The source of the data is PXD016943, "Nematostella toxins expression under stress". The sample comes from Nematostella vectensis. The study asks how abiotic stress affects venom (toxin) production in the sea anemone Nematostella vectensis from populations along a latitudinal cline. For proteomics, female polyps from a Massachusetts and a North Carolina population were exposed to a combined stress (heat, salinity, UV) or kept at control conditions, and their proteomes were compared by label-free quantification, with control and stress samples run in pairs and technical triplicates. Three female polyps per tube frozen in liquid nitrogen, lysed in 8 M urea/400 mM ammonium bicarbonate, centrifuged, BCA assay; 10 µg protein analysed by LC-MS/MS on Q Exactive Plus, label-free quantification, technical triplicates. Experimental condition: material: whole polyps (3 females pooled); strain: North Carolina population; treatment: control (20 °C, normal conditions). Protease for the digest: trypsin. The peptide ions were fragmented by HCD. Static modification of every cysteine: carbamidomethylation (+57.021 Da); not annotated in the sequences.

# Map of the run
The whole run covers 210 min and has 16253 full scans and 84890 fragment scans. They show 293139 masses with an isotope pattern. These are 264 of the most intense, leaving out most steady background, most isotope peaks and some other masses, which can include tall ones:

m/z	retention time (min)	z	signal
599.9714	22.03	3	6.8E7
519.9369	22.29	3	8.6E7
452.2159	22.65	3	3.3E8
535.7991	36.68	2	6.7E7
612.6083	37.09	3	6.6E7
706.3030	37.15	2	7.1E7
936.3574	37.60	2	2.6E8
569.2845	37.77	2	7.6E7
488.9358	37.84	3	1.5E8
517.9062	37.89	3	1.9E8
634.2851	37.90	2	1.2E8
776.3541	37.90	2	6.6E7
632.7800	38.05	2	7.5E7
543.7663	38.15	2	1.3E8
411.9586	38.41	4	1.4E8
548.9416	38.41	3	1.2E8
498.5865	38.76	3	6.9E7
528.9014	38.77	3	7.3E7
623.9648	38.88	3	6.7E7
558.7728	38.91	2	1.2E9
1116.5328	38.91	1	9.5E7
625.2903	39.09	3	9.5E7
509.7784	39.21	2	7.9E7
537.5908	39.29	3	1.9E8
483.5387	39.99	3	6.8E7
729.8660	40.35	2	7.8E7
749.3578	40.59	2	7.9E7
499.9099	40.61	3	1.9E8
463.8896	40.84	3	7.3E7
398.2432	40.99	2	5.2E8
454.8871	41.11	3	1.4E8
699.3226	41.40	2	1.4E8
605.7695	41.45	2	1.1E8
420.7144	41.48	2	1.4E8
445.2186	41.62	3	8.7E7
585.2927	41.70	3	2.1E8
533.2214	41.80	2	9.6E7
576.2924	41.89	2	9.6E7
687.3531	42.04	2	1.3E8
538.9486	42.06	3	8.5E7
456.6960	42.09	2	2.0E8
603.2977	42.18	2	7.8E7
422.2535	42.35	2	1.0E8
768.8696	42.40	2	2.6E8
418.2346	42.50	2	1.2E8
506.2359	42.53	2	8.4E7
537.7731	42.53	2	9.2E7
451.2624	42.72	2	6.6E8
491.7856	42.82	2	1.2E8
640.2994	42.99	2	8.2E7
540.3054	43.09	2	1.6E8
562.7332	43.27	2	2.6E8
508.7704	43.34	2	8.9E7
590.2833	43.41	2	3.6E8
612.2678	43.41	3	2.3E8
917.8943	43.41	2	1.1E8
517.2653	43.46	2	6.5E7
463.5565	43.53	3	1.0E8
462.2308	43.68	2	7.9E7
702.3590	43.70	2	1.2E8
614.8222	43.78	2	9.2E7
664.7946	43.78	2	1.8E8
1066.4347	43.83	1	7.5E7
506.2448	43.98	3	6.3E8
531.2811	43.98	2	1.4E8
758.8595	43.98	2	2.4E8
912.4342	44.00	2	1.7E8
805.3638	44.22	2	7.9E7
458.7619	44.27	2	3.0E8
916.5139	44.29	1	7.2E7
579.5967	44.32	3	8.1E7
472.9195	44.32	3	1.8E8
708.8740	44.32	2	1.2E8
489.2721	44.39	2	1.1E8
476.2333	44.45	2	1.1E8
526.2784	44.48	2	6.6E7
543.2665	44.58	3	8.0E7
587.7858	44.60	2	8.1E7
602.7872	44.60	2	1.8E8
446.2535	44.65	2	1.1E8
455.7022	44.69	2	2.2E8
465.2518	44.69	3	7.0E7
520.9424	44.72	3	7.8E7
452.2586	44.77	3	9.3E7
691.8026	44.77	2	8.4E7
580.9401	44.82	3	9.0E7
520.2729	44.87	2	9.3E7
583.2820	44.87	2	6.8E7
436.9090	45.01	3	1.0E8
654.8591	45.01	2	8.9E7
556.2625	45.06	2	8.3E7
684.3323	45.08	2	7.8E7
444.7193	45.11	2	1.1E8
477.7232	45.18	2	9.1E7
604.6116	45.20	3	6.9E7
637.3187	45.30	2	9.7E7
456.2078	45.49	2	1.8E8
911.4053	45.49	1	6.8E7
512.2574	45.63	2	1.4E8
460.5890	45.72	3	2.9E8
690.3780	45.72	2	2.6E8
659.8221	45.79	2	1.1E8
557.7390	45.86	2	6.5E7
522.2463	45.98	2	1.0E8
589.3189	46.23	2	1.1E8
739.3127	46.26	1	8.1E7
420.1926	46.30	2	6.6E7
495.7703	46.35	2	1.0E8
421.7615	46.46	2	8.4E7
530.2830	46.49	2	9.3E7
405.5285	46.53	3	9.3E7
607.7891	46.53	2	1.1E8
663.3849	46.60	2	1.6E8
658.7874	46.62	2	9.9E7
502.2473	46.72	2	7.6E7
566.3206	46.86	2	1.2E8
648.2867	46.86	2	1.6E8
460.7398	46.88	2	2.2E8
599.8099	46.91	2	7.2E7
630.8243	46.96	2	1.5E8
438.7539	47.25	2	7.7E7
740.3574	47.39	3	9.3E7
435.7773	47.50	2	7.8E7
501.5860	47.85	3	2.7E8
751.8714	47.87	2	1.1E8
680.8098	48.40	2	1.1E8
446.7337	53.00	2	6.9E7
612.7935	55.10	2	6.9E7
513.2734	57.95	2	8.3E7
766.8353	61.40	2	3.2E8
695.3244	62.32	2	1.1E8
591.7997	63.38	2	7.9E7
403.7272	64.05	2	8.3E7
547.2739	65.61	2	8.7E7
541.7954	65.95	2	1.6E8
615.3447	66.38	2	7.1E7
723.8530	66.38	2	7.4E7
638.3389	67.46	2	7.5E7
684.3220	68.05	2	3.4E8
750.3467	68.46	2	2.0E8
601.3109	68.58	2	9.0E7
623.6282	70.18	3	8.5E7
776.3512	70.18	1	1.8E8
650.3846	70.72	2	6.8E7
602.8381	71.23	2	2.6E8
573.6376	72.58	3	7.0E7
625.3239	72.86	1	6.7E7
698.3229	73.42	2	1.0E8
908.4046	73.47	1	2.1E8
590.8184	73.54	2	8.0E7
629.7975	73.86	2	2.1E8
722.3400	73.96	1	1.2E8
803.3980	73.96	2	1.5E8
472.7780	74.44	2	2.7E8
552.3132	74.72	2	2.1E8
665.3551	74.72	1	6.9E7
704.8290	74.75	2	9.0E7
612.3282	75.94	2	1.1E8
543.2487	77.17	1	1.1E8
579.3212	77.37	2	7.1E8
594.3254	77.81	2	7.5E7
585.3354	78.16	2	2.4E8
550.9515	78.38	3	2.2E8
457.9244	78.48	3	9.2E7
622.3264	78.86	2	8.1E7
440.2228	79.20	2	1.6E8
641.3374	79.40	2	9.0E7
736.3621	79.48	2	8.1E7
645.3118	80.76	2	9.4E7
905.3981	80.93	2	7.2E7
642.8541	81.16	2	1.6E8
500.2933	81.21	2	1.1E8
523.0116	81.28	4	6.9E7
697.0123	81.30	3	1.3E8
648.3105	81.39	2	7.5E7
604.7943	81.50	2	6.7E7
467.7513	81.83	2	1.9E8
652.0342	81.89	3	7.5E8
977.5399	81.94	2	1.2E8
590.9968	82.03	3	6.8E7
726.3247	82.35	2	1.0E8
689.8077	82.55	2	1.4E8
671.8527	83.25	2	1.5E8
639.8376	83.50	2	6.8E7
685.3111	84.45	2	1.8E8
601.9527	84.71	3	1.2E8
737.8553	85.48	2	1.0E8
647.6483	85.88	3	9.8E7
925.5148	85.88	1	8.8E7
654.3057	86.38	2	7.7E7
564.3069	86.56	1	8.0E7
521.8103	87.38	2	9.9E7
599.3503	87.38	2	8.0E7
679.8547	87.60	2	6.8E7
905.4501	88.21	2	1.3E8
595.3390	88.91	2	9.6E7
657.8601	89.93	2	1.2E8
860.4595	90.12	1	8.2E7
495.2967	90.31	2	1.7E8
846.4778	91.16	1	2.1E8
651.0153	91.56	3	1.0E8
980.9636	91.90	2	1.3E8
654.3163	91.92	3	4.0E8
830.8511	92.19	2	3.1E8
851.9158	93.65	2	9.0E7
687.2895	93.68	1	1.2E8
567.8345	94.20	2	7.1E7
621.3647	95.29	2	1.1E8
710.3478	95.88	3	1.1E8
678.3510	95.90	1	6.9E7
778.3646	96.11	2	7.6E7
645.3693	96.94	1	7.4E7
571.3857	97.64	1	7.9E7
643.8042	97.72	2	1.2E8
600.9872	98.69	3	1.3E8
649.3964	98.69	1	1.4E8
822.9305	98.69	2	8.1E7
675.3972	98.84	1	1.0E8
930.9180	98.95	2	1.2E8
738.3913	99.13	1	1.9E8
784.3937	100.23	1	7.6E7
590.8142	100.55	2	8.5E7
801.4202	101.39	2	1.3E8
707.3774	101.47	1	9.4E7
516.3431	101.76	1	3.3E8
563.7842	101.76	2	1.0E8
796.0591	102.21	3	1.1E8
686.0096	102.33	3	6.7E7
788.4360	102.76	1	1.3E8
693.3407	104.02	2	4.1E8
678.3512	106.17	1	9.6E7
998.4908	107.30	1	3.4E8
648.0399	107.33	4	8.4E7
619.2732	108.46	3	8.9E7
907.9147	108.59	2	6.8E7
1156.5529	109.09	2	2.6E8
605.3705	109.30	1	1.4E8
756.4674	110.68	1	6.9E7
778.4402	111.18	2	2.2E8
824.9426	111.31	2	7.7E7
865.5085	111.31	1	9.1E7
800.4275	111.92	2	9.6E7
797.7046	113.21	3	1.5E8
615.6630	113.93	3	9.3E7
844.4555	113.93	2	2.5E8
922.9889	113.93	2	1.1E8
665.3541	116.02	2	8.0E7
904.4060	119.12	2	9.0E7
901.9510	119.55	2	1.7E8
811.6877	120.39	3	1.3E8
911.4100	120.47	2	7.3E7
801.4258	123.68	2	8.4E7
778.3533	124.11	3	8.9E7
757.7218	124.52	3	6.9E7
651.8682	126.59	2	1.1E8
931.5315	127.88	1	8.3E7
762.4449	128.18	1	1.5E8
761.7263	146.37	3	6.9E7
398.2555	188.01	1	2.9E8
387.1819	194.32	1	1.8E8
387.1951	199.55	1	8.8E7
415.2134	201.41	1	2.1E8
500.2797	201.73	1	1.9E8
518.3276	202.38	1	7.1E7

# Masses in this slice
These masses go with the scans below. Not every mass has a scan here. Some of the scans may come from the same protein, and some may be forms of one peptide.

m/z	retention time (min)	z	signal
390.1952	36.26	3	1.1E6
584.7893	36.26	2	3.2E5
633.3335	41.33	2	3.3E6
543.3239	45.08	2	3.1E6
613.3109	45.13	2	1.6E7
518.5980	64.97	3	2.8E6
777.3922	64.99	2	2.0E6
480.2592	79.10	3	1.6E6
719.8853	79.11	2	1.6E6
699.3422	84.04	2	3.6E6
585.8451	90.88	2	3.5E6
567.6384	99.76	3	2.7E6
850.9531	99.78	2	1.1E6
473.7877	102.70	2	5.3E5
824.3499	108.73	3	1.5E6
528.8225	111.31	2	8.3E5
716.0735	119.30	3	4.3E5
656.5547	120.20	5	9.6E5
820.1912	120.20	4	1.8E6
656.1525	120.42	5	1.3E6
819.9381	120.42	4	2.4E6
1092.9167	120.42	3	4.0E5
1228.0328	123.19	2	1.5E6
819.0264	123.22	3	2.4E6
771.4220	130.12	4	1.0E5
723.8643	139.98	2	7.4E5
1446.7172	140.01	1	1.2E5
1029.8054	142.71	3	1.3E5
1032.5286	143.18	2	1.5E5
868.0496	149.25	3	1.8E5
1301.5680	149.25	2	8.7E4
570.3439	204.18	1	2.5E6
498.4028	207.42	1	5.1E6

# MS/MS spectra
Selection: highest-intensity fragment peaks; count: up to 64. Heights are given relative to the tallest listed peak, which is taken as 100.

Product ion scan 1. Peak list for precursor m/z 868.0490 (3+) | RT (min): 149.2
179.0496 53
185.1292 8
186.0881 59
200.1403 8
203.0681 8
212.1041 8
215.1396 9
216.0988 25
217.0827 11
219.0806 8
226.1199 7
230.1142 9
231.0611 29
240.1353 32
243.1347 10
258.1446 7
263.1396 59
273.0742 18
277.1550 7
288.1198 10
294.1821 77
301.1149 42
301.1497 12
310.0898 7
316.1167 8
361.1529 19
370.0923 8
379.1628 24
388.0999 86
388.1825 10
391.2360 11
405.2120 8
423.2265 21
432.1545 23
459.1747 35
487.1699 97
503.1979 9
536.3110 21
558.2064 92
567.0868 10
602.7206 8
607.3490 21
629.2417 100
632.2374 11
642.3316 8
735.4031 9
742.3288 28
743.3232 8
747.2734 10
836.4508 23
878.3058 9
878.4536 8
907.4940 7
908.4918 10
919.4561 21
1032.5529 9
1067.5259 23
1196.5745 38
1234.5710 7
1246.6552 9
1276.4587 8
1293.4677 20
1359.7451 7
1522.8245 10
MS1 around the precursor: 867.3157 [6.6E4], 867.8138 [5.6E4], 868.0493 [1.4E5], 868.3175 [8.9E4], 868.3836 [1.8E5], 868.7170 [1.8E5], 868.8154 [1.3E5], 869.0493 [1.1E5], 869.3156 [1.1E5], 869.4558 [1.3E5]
Assignments: y(2) 294.1821, y(3) 423.2265, y(4) 536.3110, y(5) 607.3490, y(6) 735.4031, y(7) 836.4508, y(8) 907.4940, y(9) 1067.5259, y(10) 1196.5745, b(2) 186.0881, b(3) 301.1149, b(4) 432.1545, b(5) 503.1979, b(6) 632.2374, b(7) 747.2734, b(8) 878.3058, b(12) 1293.4677, y(2)-NH3 277.1550, y(3)-H2O 405.2120, b(12)-NH3 1276.4587, internal-TDA 288.1198, internal-ATQ 301.1497, internal-AED 316.1167, internal-MQT 361.1529
Candidate: NADMAEDMQTDAIECATQALEKF (prob. 99%)

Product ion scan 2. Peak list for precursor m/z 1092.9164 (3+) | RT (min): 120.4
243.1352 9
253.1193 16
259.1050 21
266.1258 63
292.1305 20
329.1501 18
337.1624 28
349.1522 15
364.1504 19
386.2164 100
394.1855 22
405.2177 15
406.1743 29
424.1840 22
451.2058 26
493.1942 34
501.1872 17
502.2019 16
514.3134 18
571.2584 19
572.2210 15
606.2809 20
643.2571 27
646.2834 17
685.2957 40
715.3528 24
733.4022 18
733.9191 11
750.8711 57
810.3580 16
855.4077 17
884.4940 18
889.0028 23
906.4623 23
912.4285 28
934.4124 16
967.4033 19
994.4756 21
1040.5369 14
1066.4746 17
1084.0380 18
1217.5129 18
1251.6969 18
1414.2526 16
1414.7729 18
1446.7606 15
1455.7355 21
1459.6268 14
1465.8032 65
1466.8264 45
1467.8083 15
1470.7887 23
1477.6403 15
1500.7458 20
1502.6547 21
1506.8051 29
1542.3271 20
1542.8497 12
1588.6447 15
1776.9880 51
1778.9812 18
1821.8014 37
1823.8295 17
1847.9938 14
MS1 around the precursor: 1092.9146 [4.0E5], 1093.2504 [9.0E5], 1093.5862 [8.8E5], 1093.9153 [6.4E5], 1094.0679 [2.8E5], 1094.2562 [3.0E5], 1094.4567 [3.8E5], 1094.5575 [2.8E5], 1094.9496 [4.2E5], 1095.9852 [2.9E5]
Assignments: y(4) 386.2164, y(5) 514.3134, y(8) 884.4940, y(13) 1465.8032, y(13)²⁺ 733.4022, y(16) 1776.9880, y(16)²⁺ 889.0028, y(29)²⁺ 1470.7887, b(3) 266.1258, b(4) 337.1624, b(5) 394.1855, b(6) 451.2058, b(9) 810.3580, b(11) 994.4756, b(16)²⁺ 715.3528, b(17) 1500.7458, b(17)²⁺ 750.8711, b(20)²⁺ 906.4623, b(23)²⁺ 1084.0380, internal-EL 243.1352
Candidate: GHAAGGPFDAIHVGAAAPTLPEELLEQLKPGGR (prob. 90%)

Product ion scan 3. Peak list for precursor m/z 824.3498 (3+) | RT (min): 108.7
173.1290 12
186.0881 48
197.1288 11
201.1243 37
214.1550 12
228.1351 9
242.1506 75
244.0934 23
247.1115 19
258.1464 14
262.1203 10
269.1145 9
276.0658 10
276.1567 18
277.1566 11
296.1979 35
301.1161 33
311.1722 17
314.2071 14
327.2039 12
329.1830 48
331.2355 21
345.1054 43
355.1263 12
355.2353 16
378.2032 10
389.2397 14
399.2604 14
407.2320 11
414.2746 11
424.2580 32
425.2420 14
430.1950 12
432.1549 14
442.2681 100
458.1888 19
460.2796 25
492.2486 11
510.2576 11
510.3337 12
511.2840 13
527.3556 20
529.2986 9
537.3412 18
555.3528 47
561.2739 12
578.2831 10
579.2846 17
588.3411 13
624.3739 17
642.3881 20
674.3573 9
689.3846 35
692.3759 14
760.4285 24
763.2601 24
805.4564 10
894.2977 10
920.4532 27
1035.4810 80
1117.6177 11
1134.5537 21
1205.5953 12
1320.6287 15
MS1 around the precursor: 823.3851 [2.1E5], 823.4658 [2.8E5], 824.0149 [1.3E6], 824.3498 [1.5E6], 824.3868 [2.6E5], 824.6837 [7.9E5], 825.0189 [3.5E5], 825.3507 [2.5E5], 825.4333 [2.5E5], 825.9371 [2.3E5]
Assignments: y(2) 276.1567, y(3) 389.2397, y(4) 460.2796, y(5) 588.3411, y(6) 689.3846, y(7) 760.4285, y(8) 920.4532, b(2) 186.0881, b(3) 301.1161, b(7) 763.2601, b(8) 894.2977, y(2)-H2O 258.1464, y(4)-H2O 442.2681
Candidate: NADM[Oxidation]AEDMQTDAIECATQALEK (prob. 50%); or NADMAEDM[Oxidation]QTDAIECATQALEK (prob. 40%)
The doubt is over which residue is modified.

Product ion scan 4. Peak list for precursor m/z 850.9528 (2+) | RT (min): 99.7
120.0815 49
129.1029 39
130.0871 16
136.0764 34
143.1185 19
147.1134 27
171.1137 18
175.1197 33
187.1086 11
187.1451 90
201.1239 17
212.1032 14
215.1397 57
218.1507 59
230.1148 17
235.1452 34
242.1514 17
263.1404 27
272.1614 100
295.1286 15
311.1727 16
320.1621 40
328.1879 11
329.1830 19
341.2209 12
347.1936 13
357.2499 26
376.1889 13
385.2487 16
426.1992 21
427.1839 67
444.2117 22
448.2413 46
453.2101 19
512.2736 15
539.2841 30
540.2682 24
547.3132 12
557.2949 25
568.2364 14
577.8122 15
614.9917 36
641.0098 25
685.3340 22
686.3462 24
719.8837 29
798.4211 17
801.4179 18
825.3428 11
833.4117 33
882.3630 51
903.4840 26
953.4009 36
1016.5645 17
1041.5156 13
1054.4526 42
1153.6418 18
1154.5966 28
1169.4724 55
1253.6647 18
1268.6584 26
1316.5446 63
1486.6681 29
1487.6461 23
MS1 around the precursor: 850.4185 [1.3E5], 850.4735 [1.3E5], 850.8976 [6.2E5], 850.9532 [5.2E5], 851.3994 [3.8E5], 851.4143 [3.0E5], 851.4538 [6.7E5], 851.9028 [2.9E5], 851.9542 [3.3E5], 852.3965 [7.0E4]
Assignments: y(1) 147.1134, y(2) 218.1507, y(3) 347.1936, y(4) 448.2413, y(5) 547.3132, y(8) 903.4840, y(9) 1016.5645, y(10) 1153.6418, y(11) 1268.6584, y(13)²⁺ 719.8837, y(14)²⁺ 801.4179, b(2) 263.1404, b(3) 320.1621, b(6) 685.3340, b(7) 798.4211, b(9) 1041.5156, b(10) 1154.5966, b(11) 1253.6647, y(1)-H2O 129.1029, y(1)-NH3 130.0871, y(2)-NH3 201.1239, y(3)-H2O 329.1830, a(2) 235.1452, internal-QLV 341.2209, Imm-Y 136.0764
Candidate: VYGIDHIDQLVTEAK (prob. 99%)

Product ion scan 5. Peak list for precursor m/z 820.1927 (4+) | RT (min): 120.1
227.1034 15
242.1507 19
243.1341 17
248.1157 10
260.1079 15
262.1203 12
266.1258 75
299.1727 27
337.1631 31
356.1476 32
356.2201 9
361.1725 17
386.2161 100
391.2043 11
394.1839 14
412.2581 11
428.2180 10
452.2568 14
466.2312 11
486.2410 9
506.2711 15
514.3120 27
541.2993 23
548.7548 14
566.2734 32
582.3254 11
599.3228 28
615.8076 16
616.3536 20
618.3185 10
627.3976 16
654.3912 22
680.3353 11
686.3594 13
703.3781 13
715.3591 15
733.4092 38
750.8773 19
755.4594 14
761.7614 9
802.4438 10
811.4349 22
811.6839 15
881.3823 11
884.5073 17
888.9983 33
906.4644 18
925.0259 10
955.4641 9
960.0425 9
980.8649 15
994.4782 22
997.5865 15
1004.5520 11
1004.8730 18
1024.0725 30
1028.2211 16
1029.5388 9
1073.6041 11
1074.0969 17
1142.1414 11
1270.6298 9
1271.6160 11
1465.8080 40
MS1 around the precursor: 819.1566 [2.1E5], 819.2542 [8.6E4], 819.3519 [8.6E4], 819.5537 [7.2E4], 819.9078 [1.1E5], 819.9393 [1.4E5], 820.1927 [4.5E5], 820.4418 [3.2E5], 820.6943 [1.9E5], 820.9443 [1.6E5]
Assignments: y(4) 386.2161, y(5) 514.3120, y(6) 627.3976, y(7) 755.4594, y(8) 884.5073, y(9) 997.5865, y(13) 1465.8080, y(13)²⁺ 733.4092, y(16)²⁺ 888.9983, y(18)²⁺ 960.0425, y(20)²⁺ 1024.0725, y(21)²⁺ 1073.6041, y(22)²⁺ 1142.1414, y(22)³⁺ 761.7614, y(29)³⁺ 980.8649, y(30)³⁺ 1004.5520, y(31)³⁺ 1028.2211, b(3) 266.1258, b(4) 337.1631, b(5) 394.1839, b(10) 881.3823, b(11) 994.4782, b(12)²⁺ 566.2734, b(13)²⁺ 615.8076, b(16)²⁺ 715.3591, b(17)²⁺ 750.8773, b(20)²⁺ 906.4644, b(3)-H2O 248.1157, internal-PE 227.1034, internal-QL 242.1507, internal-EL 243.1341, internal-VGAA 299.1727, internal-PEE 356.1476, internal-ELL 356.2201, y(21)²⁺ iso1 1074.0969
Candidate: GHAAGGPFDAIHVGAAAPTLPEELLEQLKPGGR as its M+1 isotope (prob. 99%)

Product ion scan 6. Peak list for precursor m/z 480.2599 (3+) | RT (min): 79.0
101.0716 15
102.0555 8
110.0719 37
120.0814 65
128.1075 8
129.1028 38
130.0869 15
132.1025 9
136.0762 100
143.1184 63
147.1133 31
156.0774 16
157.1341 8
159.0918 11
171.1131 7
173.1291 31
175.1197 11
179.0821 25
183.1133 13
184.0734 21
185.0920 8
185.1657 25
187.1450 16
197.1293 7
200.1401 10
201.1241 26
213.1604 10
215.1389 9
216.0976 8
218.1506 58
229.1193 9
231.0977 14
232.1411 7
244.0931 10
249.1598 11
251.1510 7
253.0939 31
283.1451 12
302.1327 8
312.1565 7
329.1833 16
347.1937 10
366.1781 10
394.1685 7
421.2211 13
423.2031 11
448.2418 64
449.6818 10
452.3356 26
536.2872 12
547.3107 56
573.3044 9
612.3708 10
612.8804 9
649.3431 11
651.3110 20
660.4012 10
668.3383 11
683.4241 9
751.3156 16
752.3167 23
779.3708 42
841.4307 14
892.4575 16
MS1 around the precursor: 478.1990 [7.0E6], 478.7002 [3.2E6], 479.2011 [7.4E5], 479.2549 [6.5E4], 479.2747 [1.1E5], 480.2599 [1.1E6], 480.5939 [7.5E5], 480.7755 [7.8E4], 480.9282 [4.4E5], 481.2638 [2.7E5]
Relative to scan 4, this peptide measures about 262.13 Da lighter. Shared peaks include scan 4's y(1), y(2), y(3), y(4) and y(5). Shifted by that mass: that scan's b(6) to 423.2031 (b(4) here), b(7) to 536.2872 (b(5) here), b(9) to 779.3708 (b(7) here), b(10) to 892.4575 (b(8) here).
Assignments: y(1) 147.1133, y(2) 218.1506, y(3) 347.1937, y(4) 448.2418, y(5) 547.3107, y(6) 660.4012, b(2) 171.1131, b(4) 423.2031, b(5) 536.2872, b(6) 651.3110, b(7) 779.3708, b(8) 892.4575, y(1)-H2O 129.1028, y(1)-NH3 130.0869, y(2)-H2O 200.1401, y(2)-NH3 201.1241, y(3)-H2O 329.1833, a(2) 143.1184, internal-IDH 366.1781, Imm-Q 101.0716, Imm-E 102.0555, Imm-H 110.0719
Candidate: GIDHIDQLVTEAK (prob. 99%)

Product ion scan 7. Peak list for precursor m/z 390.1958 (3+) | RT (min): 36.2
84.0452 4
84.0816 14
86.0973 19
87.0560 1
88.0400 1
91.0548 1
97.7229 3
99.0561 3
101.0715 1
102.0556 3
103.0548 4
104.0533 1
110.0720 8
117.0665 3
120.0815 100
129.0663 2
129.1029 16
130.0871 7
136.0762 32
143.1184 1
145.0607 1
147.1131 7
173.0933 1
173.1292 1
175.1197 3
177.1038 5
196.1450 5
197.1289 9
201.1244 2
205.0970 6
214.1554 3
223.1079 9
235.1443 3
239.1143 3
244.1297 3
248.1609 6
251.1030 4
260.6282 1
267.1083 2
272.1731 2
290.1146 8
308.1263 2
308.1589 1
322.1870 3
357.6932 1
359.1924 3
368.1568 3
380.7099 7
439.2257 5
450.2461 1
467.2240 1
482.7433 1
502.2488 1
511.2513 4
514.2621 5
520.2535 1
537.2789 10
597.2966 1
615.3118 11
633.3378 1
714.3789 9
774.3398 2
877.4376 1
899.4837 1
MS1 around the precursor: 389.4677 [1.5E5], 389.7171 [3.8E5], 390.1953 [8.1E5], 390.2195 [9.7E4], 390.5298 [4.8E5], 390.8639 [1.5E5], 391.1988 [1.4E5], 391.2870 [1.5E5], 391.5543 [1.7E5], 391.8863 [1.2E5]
Assignments: y(1) 147.1131, y(2) 248.1609, y(4) 514.2621, y(5) 615.3118, y(5)²⁺ 308.1589, y(6) 714.3789, y(6)²⁺ 357.6932, y(7) 877.4376, y(7)²⁺ 439.2257, y(8)²⁺ 482.7433, y(9)²⁺ 511.2513, b(2) 205.0970, y(1)-H2O 129.1029, y(1)-NH3 130.0871, y(3)-H2O 359.1924, y(5)-H2O 597.2966, y(9)-H2O²⁺ 502.2488, a(2) 177.1038, internal-GS-CO 117.0665, internal-GS 145.0607, internal-VT-CO 173.1292, internal-VT 201.1244, internal-SY-CO 223.1079, internal-TH 239.1143, internal-SY 251.1030, internal-HE 267.1083, internal-GSY-H2O 290.1146, internal-GSY 308.1263, internal-THE 368.1568, internal-VTHE 467.2240, Imm-E-H2O 84.0452, Imm-K-NH3 84.0816, Imm-E 102.0556, Imm-H 110.0720, Imm-F 120.0815, Imm-Y 136.0762
Candidate: FGSYVTHETK (prob. 99%)

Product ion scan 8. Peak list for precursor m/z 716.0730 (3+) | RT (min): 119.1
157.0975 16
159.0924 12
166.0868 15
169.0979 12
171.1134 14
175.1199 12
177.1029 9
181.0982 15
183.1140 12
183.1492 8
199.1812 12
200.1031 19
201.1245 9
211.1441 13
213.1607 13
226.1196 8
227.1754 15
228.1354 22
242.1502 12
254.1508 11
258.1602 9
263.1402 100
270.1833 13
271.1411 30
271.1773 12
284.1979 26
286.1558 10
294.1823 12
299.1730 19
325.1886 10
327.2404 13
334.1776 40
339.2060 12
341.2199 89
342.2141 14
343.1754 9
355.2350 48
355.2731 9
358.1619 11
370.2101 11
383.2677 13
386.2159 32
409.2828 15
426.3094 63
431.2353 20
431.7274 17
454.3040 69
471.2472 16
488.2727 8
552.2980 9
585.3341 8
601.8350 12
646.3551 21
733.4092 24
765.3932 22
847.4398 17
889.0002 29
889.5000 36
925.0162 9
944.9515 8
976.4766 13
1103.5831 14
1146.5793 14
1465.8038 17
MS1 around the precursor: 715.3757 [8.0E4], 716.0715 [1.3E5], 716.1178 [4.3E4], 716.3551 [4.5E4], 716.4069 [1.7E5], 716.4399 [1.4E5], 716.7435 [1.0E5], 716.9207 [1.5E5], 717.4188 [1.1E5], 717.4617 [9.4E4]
Compared with scan 2, the neutral mass is about 1130.53 Da lighter. Shared peaks include that scan's y(4), y(13), y(13)²⁺ and y(16)²⁺. Moved by the same mass: that scan's b(17) to 370.2101 (b(5) here).
Assignments: y(1) 175.1199, y(4) 386.2159, y(13) 1465.8038, y(13)²⁺ 733.4092, y(16)²⁺ 889.0002, b(2) 157.0975, b(3) 228.1354, b(4) 299.1730, b(5) 370.2101, a(4) 271.1773, a(5) 342.2141, y(16)²⁺ iso1 889.5000
Candidate: VGAAAPTLPEELLEQLKPGGR (prob. 85%)

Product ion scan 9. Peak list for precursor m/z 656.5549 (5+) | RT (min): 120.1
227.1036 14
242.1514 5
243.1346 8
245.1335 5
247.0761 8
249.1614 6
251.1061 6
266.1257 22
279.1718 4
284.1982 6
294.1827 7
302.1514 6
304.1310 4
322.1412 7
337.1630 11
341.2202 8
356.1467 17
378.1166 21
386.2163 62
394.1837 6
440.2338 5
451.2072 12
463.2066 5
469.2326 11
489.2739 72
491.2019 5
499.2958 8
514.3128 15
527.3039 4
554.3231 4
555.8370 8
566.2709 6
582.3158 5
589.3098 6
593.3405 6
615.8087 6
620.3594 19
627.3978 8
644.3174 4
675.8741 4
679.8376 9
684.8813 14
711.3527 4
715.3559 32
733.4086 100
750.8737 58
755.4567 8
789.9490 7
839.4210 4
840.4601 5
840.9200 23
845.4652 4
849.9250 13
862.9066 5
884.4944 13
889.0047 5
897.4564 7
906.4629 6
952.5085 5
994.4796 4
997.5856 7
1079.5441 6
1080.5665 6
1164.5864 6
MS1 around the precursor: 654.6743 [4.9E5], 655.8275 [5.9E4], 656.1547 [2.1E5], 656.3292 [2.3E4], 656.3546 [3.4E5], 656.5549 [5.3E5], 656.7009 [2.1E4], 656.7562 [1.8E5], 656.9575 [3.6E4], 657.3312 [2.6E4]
Assignments: y(4) 386.2163, y(5) 514.3128, y(6) 627.3978, y(7) 755.4567, y(8) 884.4944, y(9) 997.5856, y(9)²⁺ 499.2958, y(10)²⁺ 555.8370, y(11)²⁺ 620.3594, y(12)²⁺ 684.8813, y(13)²⁺ 733.4086, y(13)³⁺ 489.2739, y(14)²⁺ 789.9490, y(16)²⁺ 889.0047, b(3) 266.1257, b(4) 337.1630, b(5) 394.1837, b(6) 451.2072, b(11) 994.4796, b(12)²⁺ 566.2709, b(13)²⁺ 615.8087, b(14)²⁺ 644.3174, b(15)²⁺ 679.8376, b(16)²⁺ 715.3559, b(17)²⁺ 750.8737, b(19)²⁺ 849.9250, b(20)²⁺ 906.4629, y(12)-H2O²⁺ 675.8741, b(19)-H2O²⁺ 840.9200, b(20)-H2O²⁺ 897.4564, internal-PE 227.1036, internal-QL 242.1514, internal-EL 243.1346, internal-GPF 302.1514, internal-PEE 356.1467, internal-LPEE 469.2326, internal-PEELL 582.3158
Candidate: GHAAGGPFDAIHVGAAAPTLPEELLEQLKPGGR as its M+2 isotope (prob. 99%)

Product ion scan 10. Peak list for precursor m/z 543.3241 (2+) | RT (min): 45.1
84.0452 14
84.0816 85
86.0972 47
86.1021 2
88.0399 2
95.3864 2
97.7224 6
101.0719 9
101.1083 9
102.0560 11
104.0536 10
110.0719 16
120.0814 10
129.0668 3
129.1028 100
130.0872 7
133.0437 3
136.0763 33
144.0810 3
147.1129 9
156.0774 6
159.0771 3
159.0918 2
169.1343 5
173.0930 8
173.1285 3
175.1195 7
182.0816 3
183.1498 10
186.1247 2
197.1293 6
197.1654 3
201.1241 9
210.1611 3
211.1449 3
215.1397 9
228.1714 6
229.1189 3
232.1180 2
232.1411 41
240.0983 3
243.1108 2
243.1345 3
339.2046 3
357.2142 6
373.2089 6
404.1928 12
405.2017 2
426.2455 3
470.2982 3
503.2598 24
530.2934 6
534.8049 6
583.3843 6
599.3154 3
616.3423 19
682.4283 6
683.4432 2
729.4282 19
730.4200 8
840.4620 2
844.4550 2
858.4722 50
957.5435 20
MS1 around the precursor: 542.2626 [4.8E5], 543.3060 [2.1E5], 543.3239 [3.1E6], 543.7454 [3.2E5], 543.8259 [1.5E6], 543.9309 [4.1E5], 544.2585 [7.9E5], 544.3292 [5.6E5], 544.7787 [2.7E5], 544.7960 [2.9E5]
Assignments: y(1) 175.1195, y(2) 232.1411, y(4) 404.1928, y(5) 503.2598, y(6) 616.3423, y(7) 729.4282, y(8) 858.4722, y(9) 957.5435, b(2) 228.1714, b(3) 357.2142, b(4) 470.2982, b(5) 583.3843, y(6)-NH3 599.3154, y(8)-H2O 840.4620, b(2)-H2O 210.1611, b(2)-NH3 211.1449, b(3)-H2O 339.2046, a(1) 101.1083, precursor-NH3²⁺ 534.8049, Imm-E-H2O 84.0452, Imm-K-NH3 84.0816, Imm-L/I 86.0972, Imm-D 88.0399, Imm-E 102.0560
Candidate: KVELIVGDGR (prob. 99%)

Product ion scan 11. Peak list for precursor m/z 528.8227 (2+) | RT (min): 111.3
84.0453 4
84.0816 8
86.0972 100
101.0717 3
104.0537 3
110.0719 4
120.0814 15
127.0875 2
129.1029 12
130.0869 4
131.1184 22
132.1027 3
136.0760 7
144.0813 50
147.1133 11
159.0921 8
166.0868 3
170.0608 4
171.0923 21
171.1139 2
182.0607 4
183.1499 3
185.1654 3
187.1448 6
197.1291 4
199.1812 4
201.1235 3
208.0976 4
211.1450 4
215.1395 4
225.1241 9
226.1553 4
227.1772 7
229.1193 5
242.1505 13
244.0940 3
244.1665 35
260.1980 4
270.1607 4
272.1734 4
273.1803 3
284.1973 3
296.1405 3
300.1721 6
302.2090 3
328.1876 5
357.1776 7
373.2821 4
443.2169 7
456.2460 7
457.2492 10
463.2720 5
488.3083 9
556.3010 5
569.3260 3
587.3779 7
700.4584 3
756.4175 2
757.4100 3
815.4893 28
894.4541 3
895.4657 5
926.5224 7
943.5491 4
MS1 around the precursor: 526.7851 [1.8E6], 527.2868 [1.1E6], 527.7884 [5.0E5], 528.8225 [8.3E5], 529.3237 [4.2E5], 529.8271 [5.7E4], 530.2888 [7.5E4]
Assignments: y(1) 147.1133, y(2) 260.1980, y(3) 373.2821, y(4) 488.3083, y(5) 587.3779, y(6) 700.4584, y(7) 815.4893, y(8) 943.5491, b(2) 242.1505, b(3) 357.1776, b(5) 569.3260, y(1)-H2O 129.1029, y(1)-NH3 130.0869, y(8)-NH3 926.5224, y(8)-H2O²⁺ 463.2720, b(2)-NH3 225.1241, internal-DIV 328.1876, internal-DIVD 443.2169, internal-QDIV 456.2460, Imm-Q-NH3 84.0453, Imm-K-NH3 84.0816, Imm-L/I 86.0972, Imm-Q 101.0717
Candidate: LQDIVDLLK (prob. 99%)

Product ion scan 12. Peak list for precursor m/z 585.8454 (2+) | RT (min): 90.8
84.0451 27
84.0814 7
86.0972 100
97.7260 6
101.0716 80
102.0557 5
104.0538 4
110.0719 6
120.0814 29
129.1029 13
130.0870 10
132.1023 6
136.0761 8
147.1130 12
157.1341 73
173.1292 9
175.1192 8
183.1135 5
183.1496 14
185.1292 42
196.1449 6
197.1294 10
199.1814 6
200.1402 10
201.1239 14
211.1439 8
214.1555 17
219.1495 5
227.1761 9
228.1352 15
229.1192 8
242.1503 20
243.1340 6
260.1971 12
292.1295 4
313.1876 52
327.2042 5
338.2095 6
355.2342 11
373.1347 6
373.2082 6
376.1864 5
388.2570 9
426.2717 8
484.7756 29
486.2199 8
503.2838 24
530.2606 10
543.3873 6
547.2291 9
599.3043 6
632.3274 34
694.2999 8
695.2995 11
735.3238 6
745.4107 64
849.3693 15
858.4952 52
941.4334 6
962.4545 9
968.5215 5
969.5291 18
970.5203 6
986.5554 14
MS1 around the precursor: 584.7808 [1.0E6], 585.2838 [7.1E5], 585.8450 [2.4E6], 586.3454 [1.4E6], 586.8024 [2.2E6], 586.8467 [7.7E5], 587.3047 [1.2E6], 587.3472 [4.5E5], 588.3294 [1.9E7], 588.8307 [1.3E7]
Assignments: y(1) 147.1130, y(2) 260.1971, y(3) 388.2570, y(4) 503.2838, y(5) 632.3274, y(6) 745.4107, y(6)²⁺ 373.2082, y(7) 858.4952, y(8) 986.5554, b(2) 185.1292, b(3) 313.1876, b(4) 426.2717, y(1)-H2O 129.1029, y(1)-NH3 130.0870, y(8)-NH3 969.5291, y(8)-H2O²⁺ 484.7756, a(2) 157.1341, internal-IL-CO 199.1814, internal-LQ-CO 214.1555, internal-IL 227.1761, internal-LQ 242.1503, internal-LE 243.1340, internal-LQI 355.2342, internal-EDQ 373.1347, internal-LEDQ 486.2199, Imm-E-H2O 84.0451, Imm-K-NH3 84.0814, Imm-L/I 86.0972, Imm-Q 101.0716, Imm-E 102.0557
Candidate: ALQILEDQLK (prob. 99%)

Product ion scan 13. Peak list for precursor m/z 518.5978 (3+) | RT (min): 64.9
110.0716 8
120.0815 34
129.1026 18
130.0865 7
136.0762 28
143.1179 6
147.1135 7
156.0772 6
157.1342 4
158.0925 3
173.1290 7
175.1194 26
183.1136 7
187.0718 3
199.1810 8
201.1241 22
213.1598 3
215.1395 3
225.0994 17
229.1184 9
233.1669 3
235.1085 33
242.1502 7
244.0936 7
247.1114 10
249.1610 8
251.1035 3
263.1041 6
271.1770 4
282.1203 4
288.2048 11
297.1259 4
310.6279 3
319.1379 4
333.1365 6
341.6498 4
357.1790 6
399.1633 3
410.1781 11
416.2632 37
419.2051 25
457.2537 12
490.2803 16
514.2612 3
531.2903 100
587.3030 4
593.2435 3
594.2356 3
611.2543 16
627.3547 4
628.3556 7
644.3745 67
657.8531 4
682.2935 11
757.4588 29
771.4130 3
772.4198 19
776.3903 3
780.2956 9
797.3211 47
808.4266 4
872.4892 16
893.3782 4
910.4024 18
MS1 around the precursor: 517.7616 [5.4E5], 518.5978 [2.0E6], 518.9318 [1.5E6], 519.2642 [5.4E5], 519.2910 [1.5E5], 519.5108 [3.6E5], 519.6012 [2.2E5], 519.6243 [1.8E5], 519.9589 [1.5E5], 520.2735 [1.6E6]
Assignments: y(1) 175.1194, y(2) 288.2048, y(3) 416.2632, y(4) 531.2903, y(5) 644.3745, y(6) 757.4588, y(7) 872.4892, b(2) 225.0994, b(3) 282.1203, b(4) 410.1781, b(6) 611.2543, b(7) 682.2935, b(7)²⁺ 341.6498, b(8) 797.3211, b(8)²⁺ 399.1633, b(9) 910.4024, y(1)-NH3 158.0925, y(2)-NH3 271.1770, y(4)-NH3 514.2612, b(6)-H2O 593.2435, b(6)-H2O²⁺ 297.1259, b(7)-NH3²⁺ 333.1365, b(8)-NH3 780.2956, b(9)-NH3 893.3782, internal-AD 187.0718, internal-DL-CO 201.1241, internal-DL 229.1184, internal-QL 242.1502, internal-DQ 244.0936, internal-IDQ 357.1790, Imm-H 110.0716
Candidate: SHGQSNADLIDQLR (prob. 99%)

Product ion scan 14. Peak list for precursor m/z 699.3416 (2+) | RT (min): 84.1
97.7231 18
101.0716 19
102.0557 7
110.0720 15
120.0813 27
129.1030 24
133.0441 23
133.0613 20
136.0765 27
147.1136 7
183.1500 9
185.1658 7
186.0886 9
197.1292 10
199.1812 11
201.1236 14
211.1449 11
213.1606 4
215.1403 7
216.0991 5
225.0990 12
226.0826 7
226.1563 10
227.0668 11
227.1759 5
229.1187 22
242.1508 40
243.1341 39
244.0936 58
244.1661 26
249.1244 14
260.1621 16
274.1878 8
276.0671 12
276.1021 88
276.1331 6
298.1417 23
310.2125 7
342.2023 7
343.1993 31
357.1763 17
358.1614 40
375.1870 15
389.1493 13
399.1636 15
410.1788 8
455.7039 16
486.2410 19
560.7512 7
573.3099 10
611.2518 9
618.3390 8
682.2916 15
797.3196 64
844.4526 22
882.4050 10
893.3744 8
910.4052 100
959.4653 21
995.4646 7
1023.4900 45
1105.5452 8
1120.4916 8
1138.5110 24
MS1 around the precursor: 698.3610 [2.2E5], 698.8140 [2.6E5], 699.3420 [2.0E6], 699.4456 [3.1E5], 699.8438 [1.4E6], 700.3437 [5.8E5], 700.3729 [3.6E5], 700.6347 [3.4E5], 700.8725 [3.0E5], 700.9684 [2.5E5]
Compared with scan 13, the neutral mass is about 156.10 Da lighter. Shared peaks include that scan's b(2), b(4), b(6), b(7), b(8), b(8)²⁺ and b(9). Shifted by that mass: that scan's y(3) to 260.1621 (y(2) here), y(4) to 375.1870 (y(3) here).
Assignments: y(2) 260.1621, y(3) 375.1870, b(2) 225.0990, b(4) 410.1788, b(6) 611.2518, b(7) 682.2916, b(8) 797.3196, b(8)²⁺ 399.1636, b(9) 910.4052, b(9)²⁺ 455.7039, b(10) 1023.4900, b(11) 1138.5110, y(2)-H2O 242.1508, y(2)-NH3 243.1341, y(3)-H2O 357.1763, y(3)-NH3 358.1614, b(9)-NH3 893.3744, b(11)-H2O 1120.4916, b(11)-H2O²⁺ 560.7512, a(9) 882.4050, internal-DLI 342.2023, Imm-Q 101.0716, Imm-H 110.0720
Candidate: SHGQSNADLIDQL (prob. 99%)

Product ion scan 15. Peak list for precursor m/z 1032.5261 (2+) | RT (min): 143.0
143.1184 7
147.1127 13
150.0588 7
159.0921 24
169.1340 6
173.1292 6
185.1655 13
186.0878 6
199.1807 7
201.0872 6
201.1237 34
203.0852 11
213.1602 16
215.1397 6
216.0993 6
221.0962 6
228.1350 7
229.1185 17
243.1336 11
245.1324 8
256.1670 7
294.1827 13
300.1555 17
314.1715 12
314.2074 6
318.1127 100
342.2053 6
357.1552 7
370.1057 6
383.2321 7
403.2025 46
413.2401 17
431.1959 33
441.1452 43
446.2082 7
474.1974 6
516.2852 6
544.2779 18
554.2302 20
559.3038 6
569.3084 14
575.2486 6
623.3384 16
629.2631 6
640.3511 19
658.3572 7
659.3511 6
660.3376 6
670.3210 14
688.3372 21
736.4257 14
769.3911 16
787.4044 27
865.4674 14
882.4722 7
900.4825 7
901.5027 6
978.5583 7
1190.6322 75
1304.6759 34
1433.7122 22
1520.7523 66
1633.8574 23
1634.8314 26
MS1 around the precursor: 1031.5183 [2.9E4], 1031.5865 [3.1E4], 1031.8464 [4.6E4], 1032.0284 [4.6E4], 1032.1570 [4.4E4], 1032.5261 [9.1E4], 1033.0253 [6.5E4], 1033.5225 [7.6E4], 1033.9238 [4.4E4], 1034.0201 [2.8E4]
Assignments: y(1) 147.1127, y(2) 294.1827, y(5) 623.3384, y(6) 736.4257, y(7) 865.4674, y(8) 978.5583, y(10) 1190.6322, y(11) 1304.6759, y(12) 1433.7122, y(13) 1520.7523, b(2) 203.0852, b(3) 318.1127, b(4) 431.1959, b(5) 544.2779, a(4) 403.2025, a(5) 516.2852, internal-LS-CO 173.1292, internal-LS 201.1237, internal-IE-CO 215.1397, internal-DI 229.1185, internal-IE 243.1336, internal-ADI 300.1555, internal-ILS 314.2074, internal-DIL 342.2053, internal-ADIL 413.2401
Candidate: MADILSENPDIELSELFK (prob. 99%)

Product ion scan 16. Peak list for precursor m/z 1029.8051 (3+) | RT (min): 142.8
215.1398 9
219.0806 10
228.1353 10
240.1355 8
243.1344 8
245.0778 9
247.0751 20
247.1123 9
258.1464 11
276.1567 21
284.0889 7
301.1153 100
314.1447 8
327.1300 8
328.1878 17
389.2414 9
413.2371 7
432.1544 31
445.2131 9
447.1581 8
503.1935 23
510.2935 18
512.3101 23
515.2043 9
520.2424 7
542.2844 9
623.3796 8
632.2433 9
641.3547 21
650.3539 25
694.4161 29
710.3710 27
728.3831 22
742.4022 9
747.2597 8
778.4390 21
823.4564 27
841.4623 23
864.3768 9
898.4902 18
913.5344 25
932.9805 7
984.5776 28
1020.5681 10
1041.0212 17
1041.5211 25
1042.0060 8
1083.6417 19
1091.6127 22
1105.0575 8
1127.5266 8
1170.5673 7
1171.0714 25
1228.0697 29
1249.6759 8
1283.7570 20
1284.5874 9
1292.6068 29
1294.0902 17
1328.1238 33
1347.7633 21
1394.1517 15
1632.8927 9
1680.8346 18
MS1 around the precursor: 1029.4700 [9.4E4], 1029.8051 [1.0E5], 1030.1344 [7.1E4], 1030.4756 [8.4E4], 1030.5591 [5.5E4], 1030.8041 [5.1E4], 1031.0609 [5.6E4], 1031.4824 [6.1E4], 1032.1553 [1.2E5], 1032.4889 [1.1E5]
Assignments: y(2) 276.1567, y(3) 389.2414, y(5) 650.3539, y(8) 1020.5681, y(9) 1091.6127, y(14) 1680.8346, y(16)²⁺ 932.9805, y(18)²⁺ 1041.0212, y(19)²⁺ 1105.0575, y(20)²⁺ 1170.5673, y(21)²⁺ 1228.0697, y(22)²⁺ 1292.6068, y(23)²⁺ 1328.1238, b(3) 301.1153, b(4) 432.1544, b(5) 503.1935, b(6) 632.2433, b(7) 747.2597, y(2)-H2O 258.1464, b(3)-NH3 284.0889, internal-IE-CO 215.1398, internal-DM-CO 219.0806, internal-NI 228.1353, internal-IE 243.1344, internal-ED 245.0778, internal-DM 247.0751, internal-DMAE 447.1581, y(18)²⁺ iso1 1041.5211, y(20)²⁺ iso1 1171.0714
Candidate: NADMAEDMQTDAIECATQALEKFNIEK as its M+1 isotope (prob. 99%)

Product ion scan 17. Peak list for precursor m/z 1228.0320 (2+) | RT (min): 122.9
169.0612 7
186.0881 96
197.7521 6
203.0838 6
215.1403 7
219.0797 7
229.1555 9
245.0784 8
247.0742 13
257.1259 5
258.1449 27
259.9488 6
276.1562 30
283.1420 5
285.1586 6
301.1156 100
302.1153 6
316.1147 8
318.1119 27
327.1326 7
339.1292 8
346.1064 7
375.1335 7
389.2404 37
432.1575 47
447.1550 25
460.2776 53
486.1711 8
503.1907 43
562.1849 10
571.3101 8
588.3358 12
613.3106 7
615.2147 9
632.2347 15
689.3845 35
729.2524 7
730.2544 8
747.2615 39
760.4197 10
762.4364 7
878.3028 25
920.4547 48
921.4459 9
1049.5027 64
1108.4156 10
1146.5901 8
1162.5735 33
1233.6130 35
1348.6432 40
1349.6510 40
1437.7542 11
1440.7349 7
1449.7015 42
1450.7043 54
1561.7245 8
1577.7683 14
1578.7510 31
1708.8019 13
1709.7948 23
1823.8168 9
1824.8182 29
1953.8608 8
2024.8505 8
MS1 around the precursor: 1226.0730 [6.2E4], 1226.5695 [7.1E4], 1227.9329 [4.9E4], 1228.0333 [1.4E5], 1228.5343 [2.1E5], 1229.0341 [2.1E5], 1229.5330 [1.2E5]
Against scan 1, this peptide measures about 147.08 Da lighter. Shared peaks include scan 1's b(2), b(3), b(4), b(5), b(6), b(7) and b(8). Moved by the same mass: scan 1's y(3) to 276.1562 (y(2) here), y(4) to 389.2404 (y(3) here), y(5) to 460.2776 (y(4) here), y(6) to 588.3358 (y(5) here), y(7) to 689.3845 (y(6) here).
Assignments: y(2) 276.1562, y(3) 389.2404, y(4) 460.2776, y(5) 588.3358, y(6) 689.3845, y(7) 760.4197, y(8) 920.4547, y(9) 1049.5027, y(10) 1162.5735, y(11) 1233.6130, y(12) 1348.6432, y(13) 1449.7015, y(14) 1577.7683, y(15) 1708.8019, y(16) 1823.8168, b(2) 186.0881, b(3) 301.1156, b(4) 432.1575, b(5) 503.1907, b(6) 632.2347, b(7) 747.2615, b(8) 878.3028, y(2)-H2O 258.1449, y(5)-NH3 571.3101, b(2)-NH3 169.0612, b(5)-NH3 486.1711, b(6)-NH3 615.2147, b(7)-H2O 729.2524, internal-MA 203.0838, internal-DM-CO 219.0797, internal-ED 245.0784, internal-DM 247.0742, internal-AED 316.1147, internal-ADM 318.1119, internal-DMQ 375.1335, internal-DMAE 447.1550, y(12) iso1 1349.6510, y(13) iso1 1450.7043, y(15) iso1 1709.7948
Candidate: NADMAEDMQTDAIECATQALEK (prob. 99%)

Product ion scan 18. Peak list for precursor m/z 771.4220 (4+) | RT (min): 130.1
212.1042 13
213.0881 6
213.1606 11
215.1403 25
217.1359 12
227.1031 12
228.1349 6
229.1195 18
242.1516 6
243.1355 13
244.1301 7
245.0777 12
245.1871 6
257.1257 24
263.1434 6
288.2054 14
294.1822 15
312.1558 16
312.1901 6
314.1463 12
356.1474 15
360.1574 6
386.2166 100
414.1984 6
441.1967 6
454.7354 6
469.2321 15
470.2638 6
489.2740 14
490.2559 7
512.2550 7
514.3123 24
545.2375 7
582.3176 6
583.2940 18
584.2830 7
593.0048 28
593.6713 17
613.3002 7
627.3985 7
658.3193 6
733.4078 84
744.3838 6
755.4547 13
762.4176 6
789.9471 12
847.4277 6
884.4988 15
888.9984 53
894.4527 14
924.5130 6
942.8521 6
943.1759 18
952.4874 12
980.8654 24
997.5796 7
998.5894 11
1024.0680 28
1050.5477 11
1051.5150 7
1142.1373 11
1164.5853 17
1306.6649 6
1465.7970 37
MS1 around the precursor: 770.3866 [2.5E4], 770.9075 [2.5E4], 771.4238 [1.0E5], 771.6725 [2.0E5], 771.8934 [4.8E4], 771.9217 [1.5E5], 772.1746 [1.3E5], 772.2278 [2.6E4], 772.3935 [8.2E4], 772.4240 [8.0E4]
Against scan 2, the neutral mass is about 194.07 Da lighter. Recurring here: that scan's y(4), y(5), y(8), y(13), y(13)²⁺ and y(16)²⁺. Shifted by that mass: scan 2's b(17) to 1306.6649 (b(15) here).
Assignments: y(4) 386.2166, y(5) 514.3123, y(6) 627.3985, y(7) 755.4547, y(8) 884.4988, y(9) 997.5796, y(13) 1465.7970, y(13)²⁺ 733.4078, y(13)³⁺ 489.2740, y(14)²⁺ 789.9471, y(16)²⁺ 888.9984, y(16)³⁺ 593.0048, y(17)²⁺ 924.5130, y(20)²⁺ 1024.0680, y(22)²⁺ 1142.1373, y(27)³⁺ 942.8521, y(29)³⁺ 980.8654, b(4) 257.1257, b(10)²⁺ 469.2321, b(13) 1164.5853, b(15) 1306.6649, internal-GGP 212.1042, internal-TL 215.1403, internal-PE 227.1031, internal-VGA 228.1349, internal-QL 242.1516, internal-EL 243.1355, internal-PEE 356.1474, internal-PFD 360.1574, internal-PEELL 582.3176
Candidate: AAGGPFDAIHVGAAAPTLPEELLEQLKPGGR (prob. 99%)

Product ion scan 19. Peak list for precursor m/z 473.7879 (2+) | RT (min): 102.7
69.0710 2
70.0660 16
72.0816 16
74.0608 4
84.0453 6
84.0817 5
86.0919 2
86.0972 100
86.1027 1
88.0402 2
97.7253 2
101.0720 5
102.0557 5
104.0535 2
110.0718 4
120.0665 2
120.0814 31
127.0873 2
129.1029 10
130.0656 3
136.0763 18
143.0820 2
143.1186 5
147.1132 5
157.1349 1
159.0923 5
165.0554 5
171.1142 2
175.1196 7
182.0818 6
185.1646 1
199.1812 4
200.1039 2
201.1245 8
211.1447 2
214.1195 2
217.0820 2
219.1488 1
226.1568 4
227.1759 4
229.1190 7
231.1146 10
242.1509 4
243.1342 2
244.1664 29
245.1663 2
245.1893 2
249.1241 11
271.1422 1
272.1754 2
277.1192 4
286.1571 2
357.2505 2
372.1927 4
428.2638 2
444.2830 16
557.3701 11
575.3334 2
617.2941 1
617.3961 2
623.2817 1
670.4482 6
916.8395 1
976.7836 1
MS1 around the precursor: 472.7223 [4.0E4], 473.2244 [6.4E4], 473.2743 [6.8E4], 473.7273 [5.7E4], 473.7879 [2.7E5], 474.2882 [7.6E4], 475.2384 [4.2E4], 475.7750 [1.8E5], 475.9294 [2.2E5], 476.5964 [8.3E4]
Assignments: y(1) 147.1132, y(2) 244.1664, y(3) 357.2505, y(4) 444.2830, y(5) 557.3701, y(6) 670.4482, b(2) 277.1192, y(1)-H2O 129.1029, y(2)-H2O 226.1568, b(3)-H2O 372.1927, a(1) 102.0557, a(2) 249.1241, internal-LI-CO 199.1812, internal-IS 201.1245, internal-LP 211.1447, internal-LI 227.1759, Imm-P 70.0660, Imm-E-H2O 84.0453, Imm-K-NH3 84.0817, Imm-L/I 86.0972, Imm-F 120.0814
Candidate: EFLISLPK (prob. 99%)

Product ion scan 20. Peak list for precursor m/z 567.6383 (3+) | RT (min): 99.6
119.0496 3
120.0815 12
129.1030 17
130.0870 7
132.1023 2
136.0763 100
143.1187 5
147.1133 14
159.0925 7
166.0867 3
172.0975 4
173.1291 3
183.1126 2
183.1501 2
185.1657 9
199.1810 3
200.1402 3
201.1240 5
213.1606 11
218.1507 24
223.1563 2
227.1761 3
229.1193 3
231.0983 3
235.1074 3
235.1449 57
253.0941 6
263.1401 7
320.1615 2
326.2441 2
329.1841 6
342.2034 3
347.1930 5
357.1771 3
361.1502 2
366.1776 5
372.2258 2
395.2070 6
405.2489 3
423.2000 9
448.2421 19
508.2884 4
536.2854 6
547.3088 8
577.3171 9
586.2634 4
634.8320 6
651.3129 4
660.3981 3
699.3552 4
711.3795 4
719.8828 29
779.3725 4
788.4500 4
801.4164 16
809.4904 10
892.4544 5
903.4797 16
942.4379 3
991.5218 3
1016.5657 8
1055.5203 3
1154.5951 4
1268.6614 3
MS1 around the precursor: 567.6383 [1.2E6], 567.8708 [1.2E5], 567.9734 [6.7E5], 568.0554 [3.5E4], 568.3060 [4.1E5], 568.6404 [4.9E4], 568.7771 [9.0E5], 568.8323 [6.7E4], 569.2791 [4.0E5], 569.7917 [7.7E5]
Same neutral mass as scan 4, in a different charge state and at about the same time. Recurring here: scan 4's y(3), y(4), y(5), y(8), y(9), y(11), y(13)²⁺ and y(14)²⁺.
Assignments: y(1) 147.1133, y(2) 218.1507, y(3) 347.1930, y(4) 448.2421, y(5) 547.3088, y(6) 660.3981, y(7) 788.4500, y(8) 903.4797, y(9) 1016.5657, y(10)²⁺ 577.3171, y(11) 1268.6614, y(11)²⁺ 634.8320, y(13)²⁺ 719.8828, y(14)²⁺ 801.4164, b(2) 263.1401, b(3) 320.1615, b(10) 1154.5951, y(1)-H2O 129.1030, y(1)-NH3 130.0870, y(2)-H2O 200.1402, y(2)-NH3 201.1240, y(3)-H2O 329.1841, a(2) 235.1449, internal-LV-CO 185.1657, internal-LV 213.1606, internal-ID 229.1193, internal-TE 231.0983, internal-DH 253.0941, internal-IDQ 357.1771, internal-IDH 366.1776, internal-GIDH 423.2000, Imm-Y 136.0763
Candidate: VYGIDHIDQLVTEAK (prob. 99%)

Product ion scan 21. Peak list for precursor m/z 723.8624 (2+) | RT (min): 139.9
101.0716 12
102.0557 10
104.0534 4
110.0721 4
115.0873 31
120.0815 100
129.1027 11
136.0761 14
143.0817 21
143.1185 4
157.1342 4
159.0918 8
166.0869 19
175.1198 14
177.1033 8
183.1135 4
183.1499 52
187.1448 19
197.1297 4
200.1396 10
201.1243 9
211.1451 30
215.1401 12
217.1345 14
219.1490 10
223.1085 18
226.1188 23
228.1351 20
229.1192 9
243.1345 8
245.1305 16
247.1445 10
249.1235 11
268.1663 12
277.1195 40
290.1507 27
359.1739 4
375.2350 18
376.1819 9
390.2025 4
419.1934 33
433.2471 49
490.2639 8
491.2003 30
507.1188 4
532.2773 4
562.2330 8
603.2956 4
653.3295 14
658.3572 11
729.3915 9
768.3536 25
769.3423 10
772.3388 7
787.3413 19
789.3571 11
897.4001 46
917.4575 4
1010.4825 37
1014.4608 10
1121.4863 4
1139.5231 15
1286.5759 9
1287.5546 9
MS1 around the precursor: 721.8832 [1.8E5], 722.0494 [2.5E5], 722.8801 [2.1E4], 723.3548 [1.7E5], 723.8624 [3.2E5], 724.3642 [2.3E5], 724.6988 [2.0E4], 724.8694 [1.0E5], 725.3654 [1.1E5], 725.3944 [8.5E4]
Assignments: y(1) 166.0869, y(2) 223.1085, y(4) 433.2471, y(6) 658.3572, y(7) 729.3915, b(2) 228.1351, b(5) 603.2956, b(7) 789.3571, b(9) 1014.4608, b(7)-NH3 772.3388, a(2) 200.1396, internal-PIG 268.1663, internal-NPF 359.1739, internal-PFMD 491.2003, internal-PFMDA 562.2330, Imm-Q 101.0716, Imm-M 104.0534, Imm-F 120.0815
Candidate: LNPFMDAPQPIGF (prob. 99%)

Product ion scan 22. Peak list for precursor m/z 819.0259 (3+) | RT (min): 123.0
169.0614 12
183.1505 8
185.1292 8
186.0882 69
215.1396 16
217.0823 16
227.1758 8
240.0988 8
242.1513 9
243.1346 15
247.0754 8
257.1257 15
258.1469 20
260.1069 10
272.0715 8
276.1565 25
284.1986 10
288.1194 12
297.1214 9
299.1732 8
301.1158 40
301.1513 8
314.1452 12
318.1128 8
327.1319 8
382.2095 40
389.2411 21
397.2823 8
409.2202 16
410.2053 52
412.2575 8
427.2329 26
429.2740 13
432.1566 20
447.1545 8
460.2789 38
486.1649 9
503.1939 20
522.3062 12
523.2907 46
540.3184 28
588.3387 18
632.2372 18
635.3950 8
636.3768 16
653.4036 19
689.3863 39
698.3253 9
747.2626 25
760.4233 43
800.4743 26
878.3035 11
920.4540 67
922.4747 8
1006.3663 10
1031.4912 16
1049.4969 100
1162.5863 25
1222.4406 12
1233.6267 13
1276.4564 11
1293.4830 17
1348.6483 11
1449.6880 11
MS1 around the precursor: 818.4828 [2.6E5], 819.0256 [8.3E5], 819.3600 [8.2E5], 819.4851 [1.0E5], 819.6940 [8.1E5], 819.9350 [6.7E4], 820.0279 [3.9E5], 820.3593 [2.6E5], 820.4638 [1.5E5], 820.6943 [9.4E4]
The same neutral mass as scan 17, in a different charge state and at about the same time. Recurring here: scan 17's y(6), y(7), y(8), y(9), y(10), y(11), y(12) and y(13).
Assignments: y(2) 276.1565, y(3) 389.2411, y(4) 460.2789, y(5) 588.3387, y(6) 689.3863, y(7) 760.4233, y(8) 920.4540, y(9) 1049.4969, y(10) 1162.5863, y(11) 1233.6267, y(12) 1348.6483, y(13) 1449.6880, b(2) 186.0882, b(3) 301.1158, b(4) 432.1566, b(5) 503.1939, b(6) 632.2372, b(7) 747.2626, b(8) 878.3035, b(9) 1006.3663, b(11) 1222.4406, b(12) 1293.4830, y(2)-H2O 258.1469, y(9)-H2O 1031.4912, b(2)-NH3 169.0614, b(5)-NH3 486.1649, b(12)-NH3 1276.4564, internal-AI 185.1292, internal-IE-CO 215.1396, internal-TD 217.0823, internal-IE 243.1346, internal-DM 247.0754, internal-MQ 260.1069, internal-TDA 288.1194, internal-ATQ 301.1513, internal-ADM 318.1128, internal-DMAE 447.1545
Candidate: NADMAEDMQTDAIECATQALEK (prob. 99%)

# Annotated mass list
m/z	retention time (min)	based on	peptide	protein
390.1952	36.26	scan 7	FGSYVTHETK	Dynein light chain (A7RVI5)
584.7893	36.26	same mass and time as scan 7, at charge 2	FGSYVTHETK	Dynein light chain (A7RVI5)
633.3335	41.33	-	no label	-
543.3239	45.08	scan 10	KVELIVGDGR	Protein-L-isoaspartate(D-aspartate) O-methyltransferase (A7RWP0)
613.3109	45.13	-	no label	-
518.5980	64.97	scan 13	SHGQSNADLIDQLR	Protein-L-isoaspartate(D-aspartate) O-methyltransferase (A7RWP0)
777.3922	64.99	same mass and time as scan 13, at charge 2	SHGQSNADLIDQLR	Protein-L-isoaspartate(D-aspartate) O-methyltransferase (A7RWP0)
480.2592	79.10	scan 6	GIDHIDQLVTEAK	Protein-L-isoaspartate(D-aspartate) O-methyltransferase (A7RWP0)
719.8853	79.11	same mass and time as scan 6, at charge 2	GIDHIDQLVTEAK	Protein-L-isoaspartate(D-aspartate) O-methyltransferase (A7RWP0)
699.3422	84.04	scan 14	SHGQSNADLIDQL	Protein-L-isoaspartate(D-aspartate) O-methyltransferase (A7RWP0)
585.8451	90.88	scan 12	ALQILEDQLK	Protein-L-isoaspartate(D-aspartate) O-methyltransferase (A7RWP0)
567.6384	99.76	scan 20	VYGIDHIDQLVTEAK	Protein-L-isoaspartate(D-aspartate) O-methyltransferase (A7RWP0)
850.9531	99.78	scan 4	VYGIDHIDQLVTEAK	Protein-L-isoaspartate(D-aspartate) O-methyltransferase (A7RWP0)
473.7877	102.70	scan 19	EFLISLPK	Uncharacterized protein (A7RG62)
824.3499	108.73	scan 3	NADM[Oxidation]AEDMQTDAIECATQALEK (site uncertain)	Dynein light chain (A7RVI5)
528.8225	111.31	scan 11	LQDIVDLLK	Uncharacterized protein (A7RG62)
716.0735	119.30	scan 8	VGAAAPTLPEELLEQLKPGGR	Protein-L-isoaspartate(D-aspartate) O-methyltransferase (A7RWP0)
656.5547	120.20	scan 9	GHAAGGPFDAIHVGAAAPTLPEELLEQLKPGGR as its M+2 isotope	Protein-L-isoaspartate(D-aspartate) O-methyltransferase (A7RWP0)
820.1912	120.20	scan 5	GHAAGGPFDAIHVGAAAPTLPEELLEQLKPGGR as its M+1 isotope	Protein-L-isoaspartate(D-aspartate) O-methyltransferase (A7RWP0)
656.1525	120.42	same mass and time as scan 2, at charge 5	GHAAGGPFDAIHVGAAAPTLPEELLEQLKPGGR	Protein-L-isoaspartate(D-aspartate) O-methyltransferase (A7RWP0)
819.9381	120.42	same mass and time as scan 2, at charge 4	GHAAGGPFDAIHVGAAAPTLPEELLEQLKPGGR	Protein-L-isoaspartate(D-aspartate) O-methyltransferase (A7RWP0)
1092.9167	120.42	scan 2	GHAAGGPFDAIHVGAAAPTLPEELLEQLKPGGR	Protein-L-isoaspartate(D-aspartate) O-methyltransferase (A7RWP0)
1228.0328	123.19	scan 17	NADMAEDMQTDAIECATQALEK	Dynein light chain (A7RVI5)
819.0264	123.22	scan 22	NADMAEDMQTDAIECATQALEK	Dynein light chain (A7RVI5)
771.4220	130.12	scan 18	AAGGPFDAIHVGAAAPTLPEELLEQLKPGGR	Protein-L-isoaspartate(D-aspartate) O-methyltransferase (A7RWP0)
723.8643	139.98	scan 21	LNPFMDAPQPIGF	Protein-L-isoaspartate(D-aspartate) O-methyltransferase (A7RWP0)
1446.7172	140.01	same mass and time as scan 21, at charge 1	LNPFMDAPQPIGF	Protein-L-isoaspartate(D-aspartate) O-methyltransferase (A7RWP0)
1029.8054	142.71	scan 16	NADMAEDMQTDAIECATQALEKFNIEK as its M+1 isotope	Dynein light chain (A7RVI5)
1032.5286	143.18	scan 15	MADILSENPDIELSELFK	Uncharacterized protein (A7RG62)
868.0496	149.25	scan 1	NADMAEDMQTDAIECATQALEKF	Dynein light chain (A7RVI5)
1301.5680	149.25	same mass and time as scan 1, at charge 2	NADMAEDMQTDAIECATQALEKF	Dynein light chain (A7RVI5)
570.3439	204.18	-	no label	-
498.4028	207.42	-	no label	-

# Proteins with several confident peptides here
- Scans 1, 3, 7, 16, 17 and 22: 4 peptides of Dynein light chain (NEMVEDRAFT_v1g236679, A7RVI5). These scans cover residues 10-36 and 62-71 of its 89 residues.
- Scans 2, 4, 5, 6, 8, 9, 10, 12, 13, 14, 18, 20 and 21: 10 peptides of Protein-L-isoaspartate(D-aspartate) O-methyltransferase (NEMVEDRAFT_v1g203274, A7RWP0). These scans cover residues 5-18, 43-55, 68-77, 106-120, 135-144 and 146-178 of its 200 residues.
- Scans 11, 15 and 19: 3 peptides of Uncharacterized protein (NEMVEDRAFT_v1g238021, A7RG62). These scans cover residues 219-227, 498-515 and 676-683 of its 733 residues.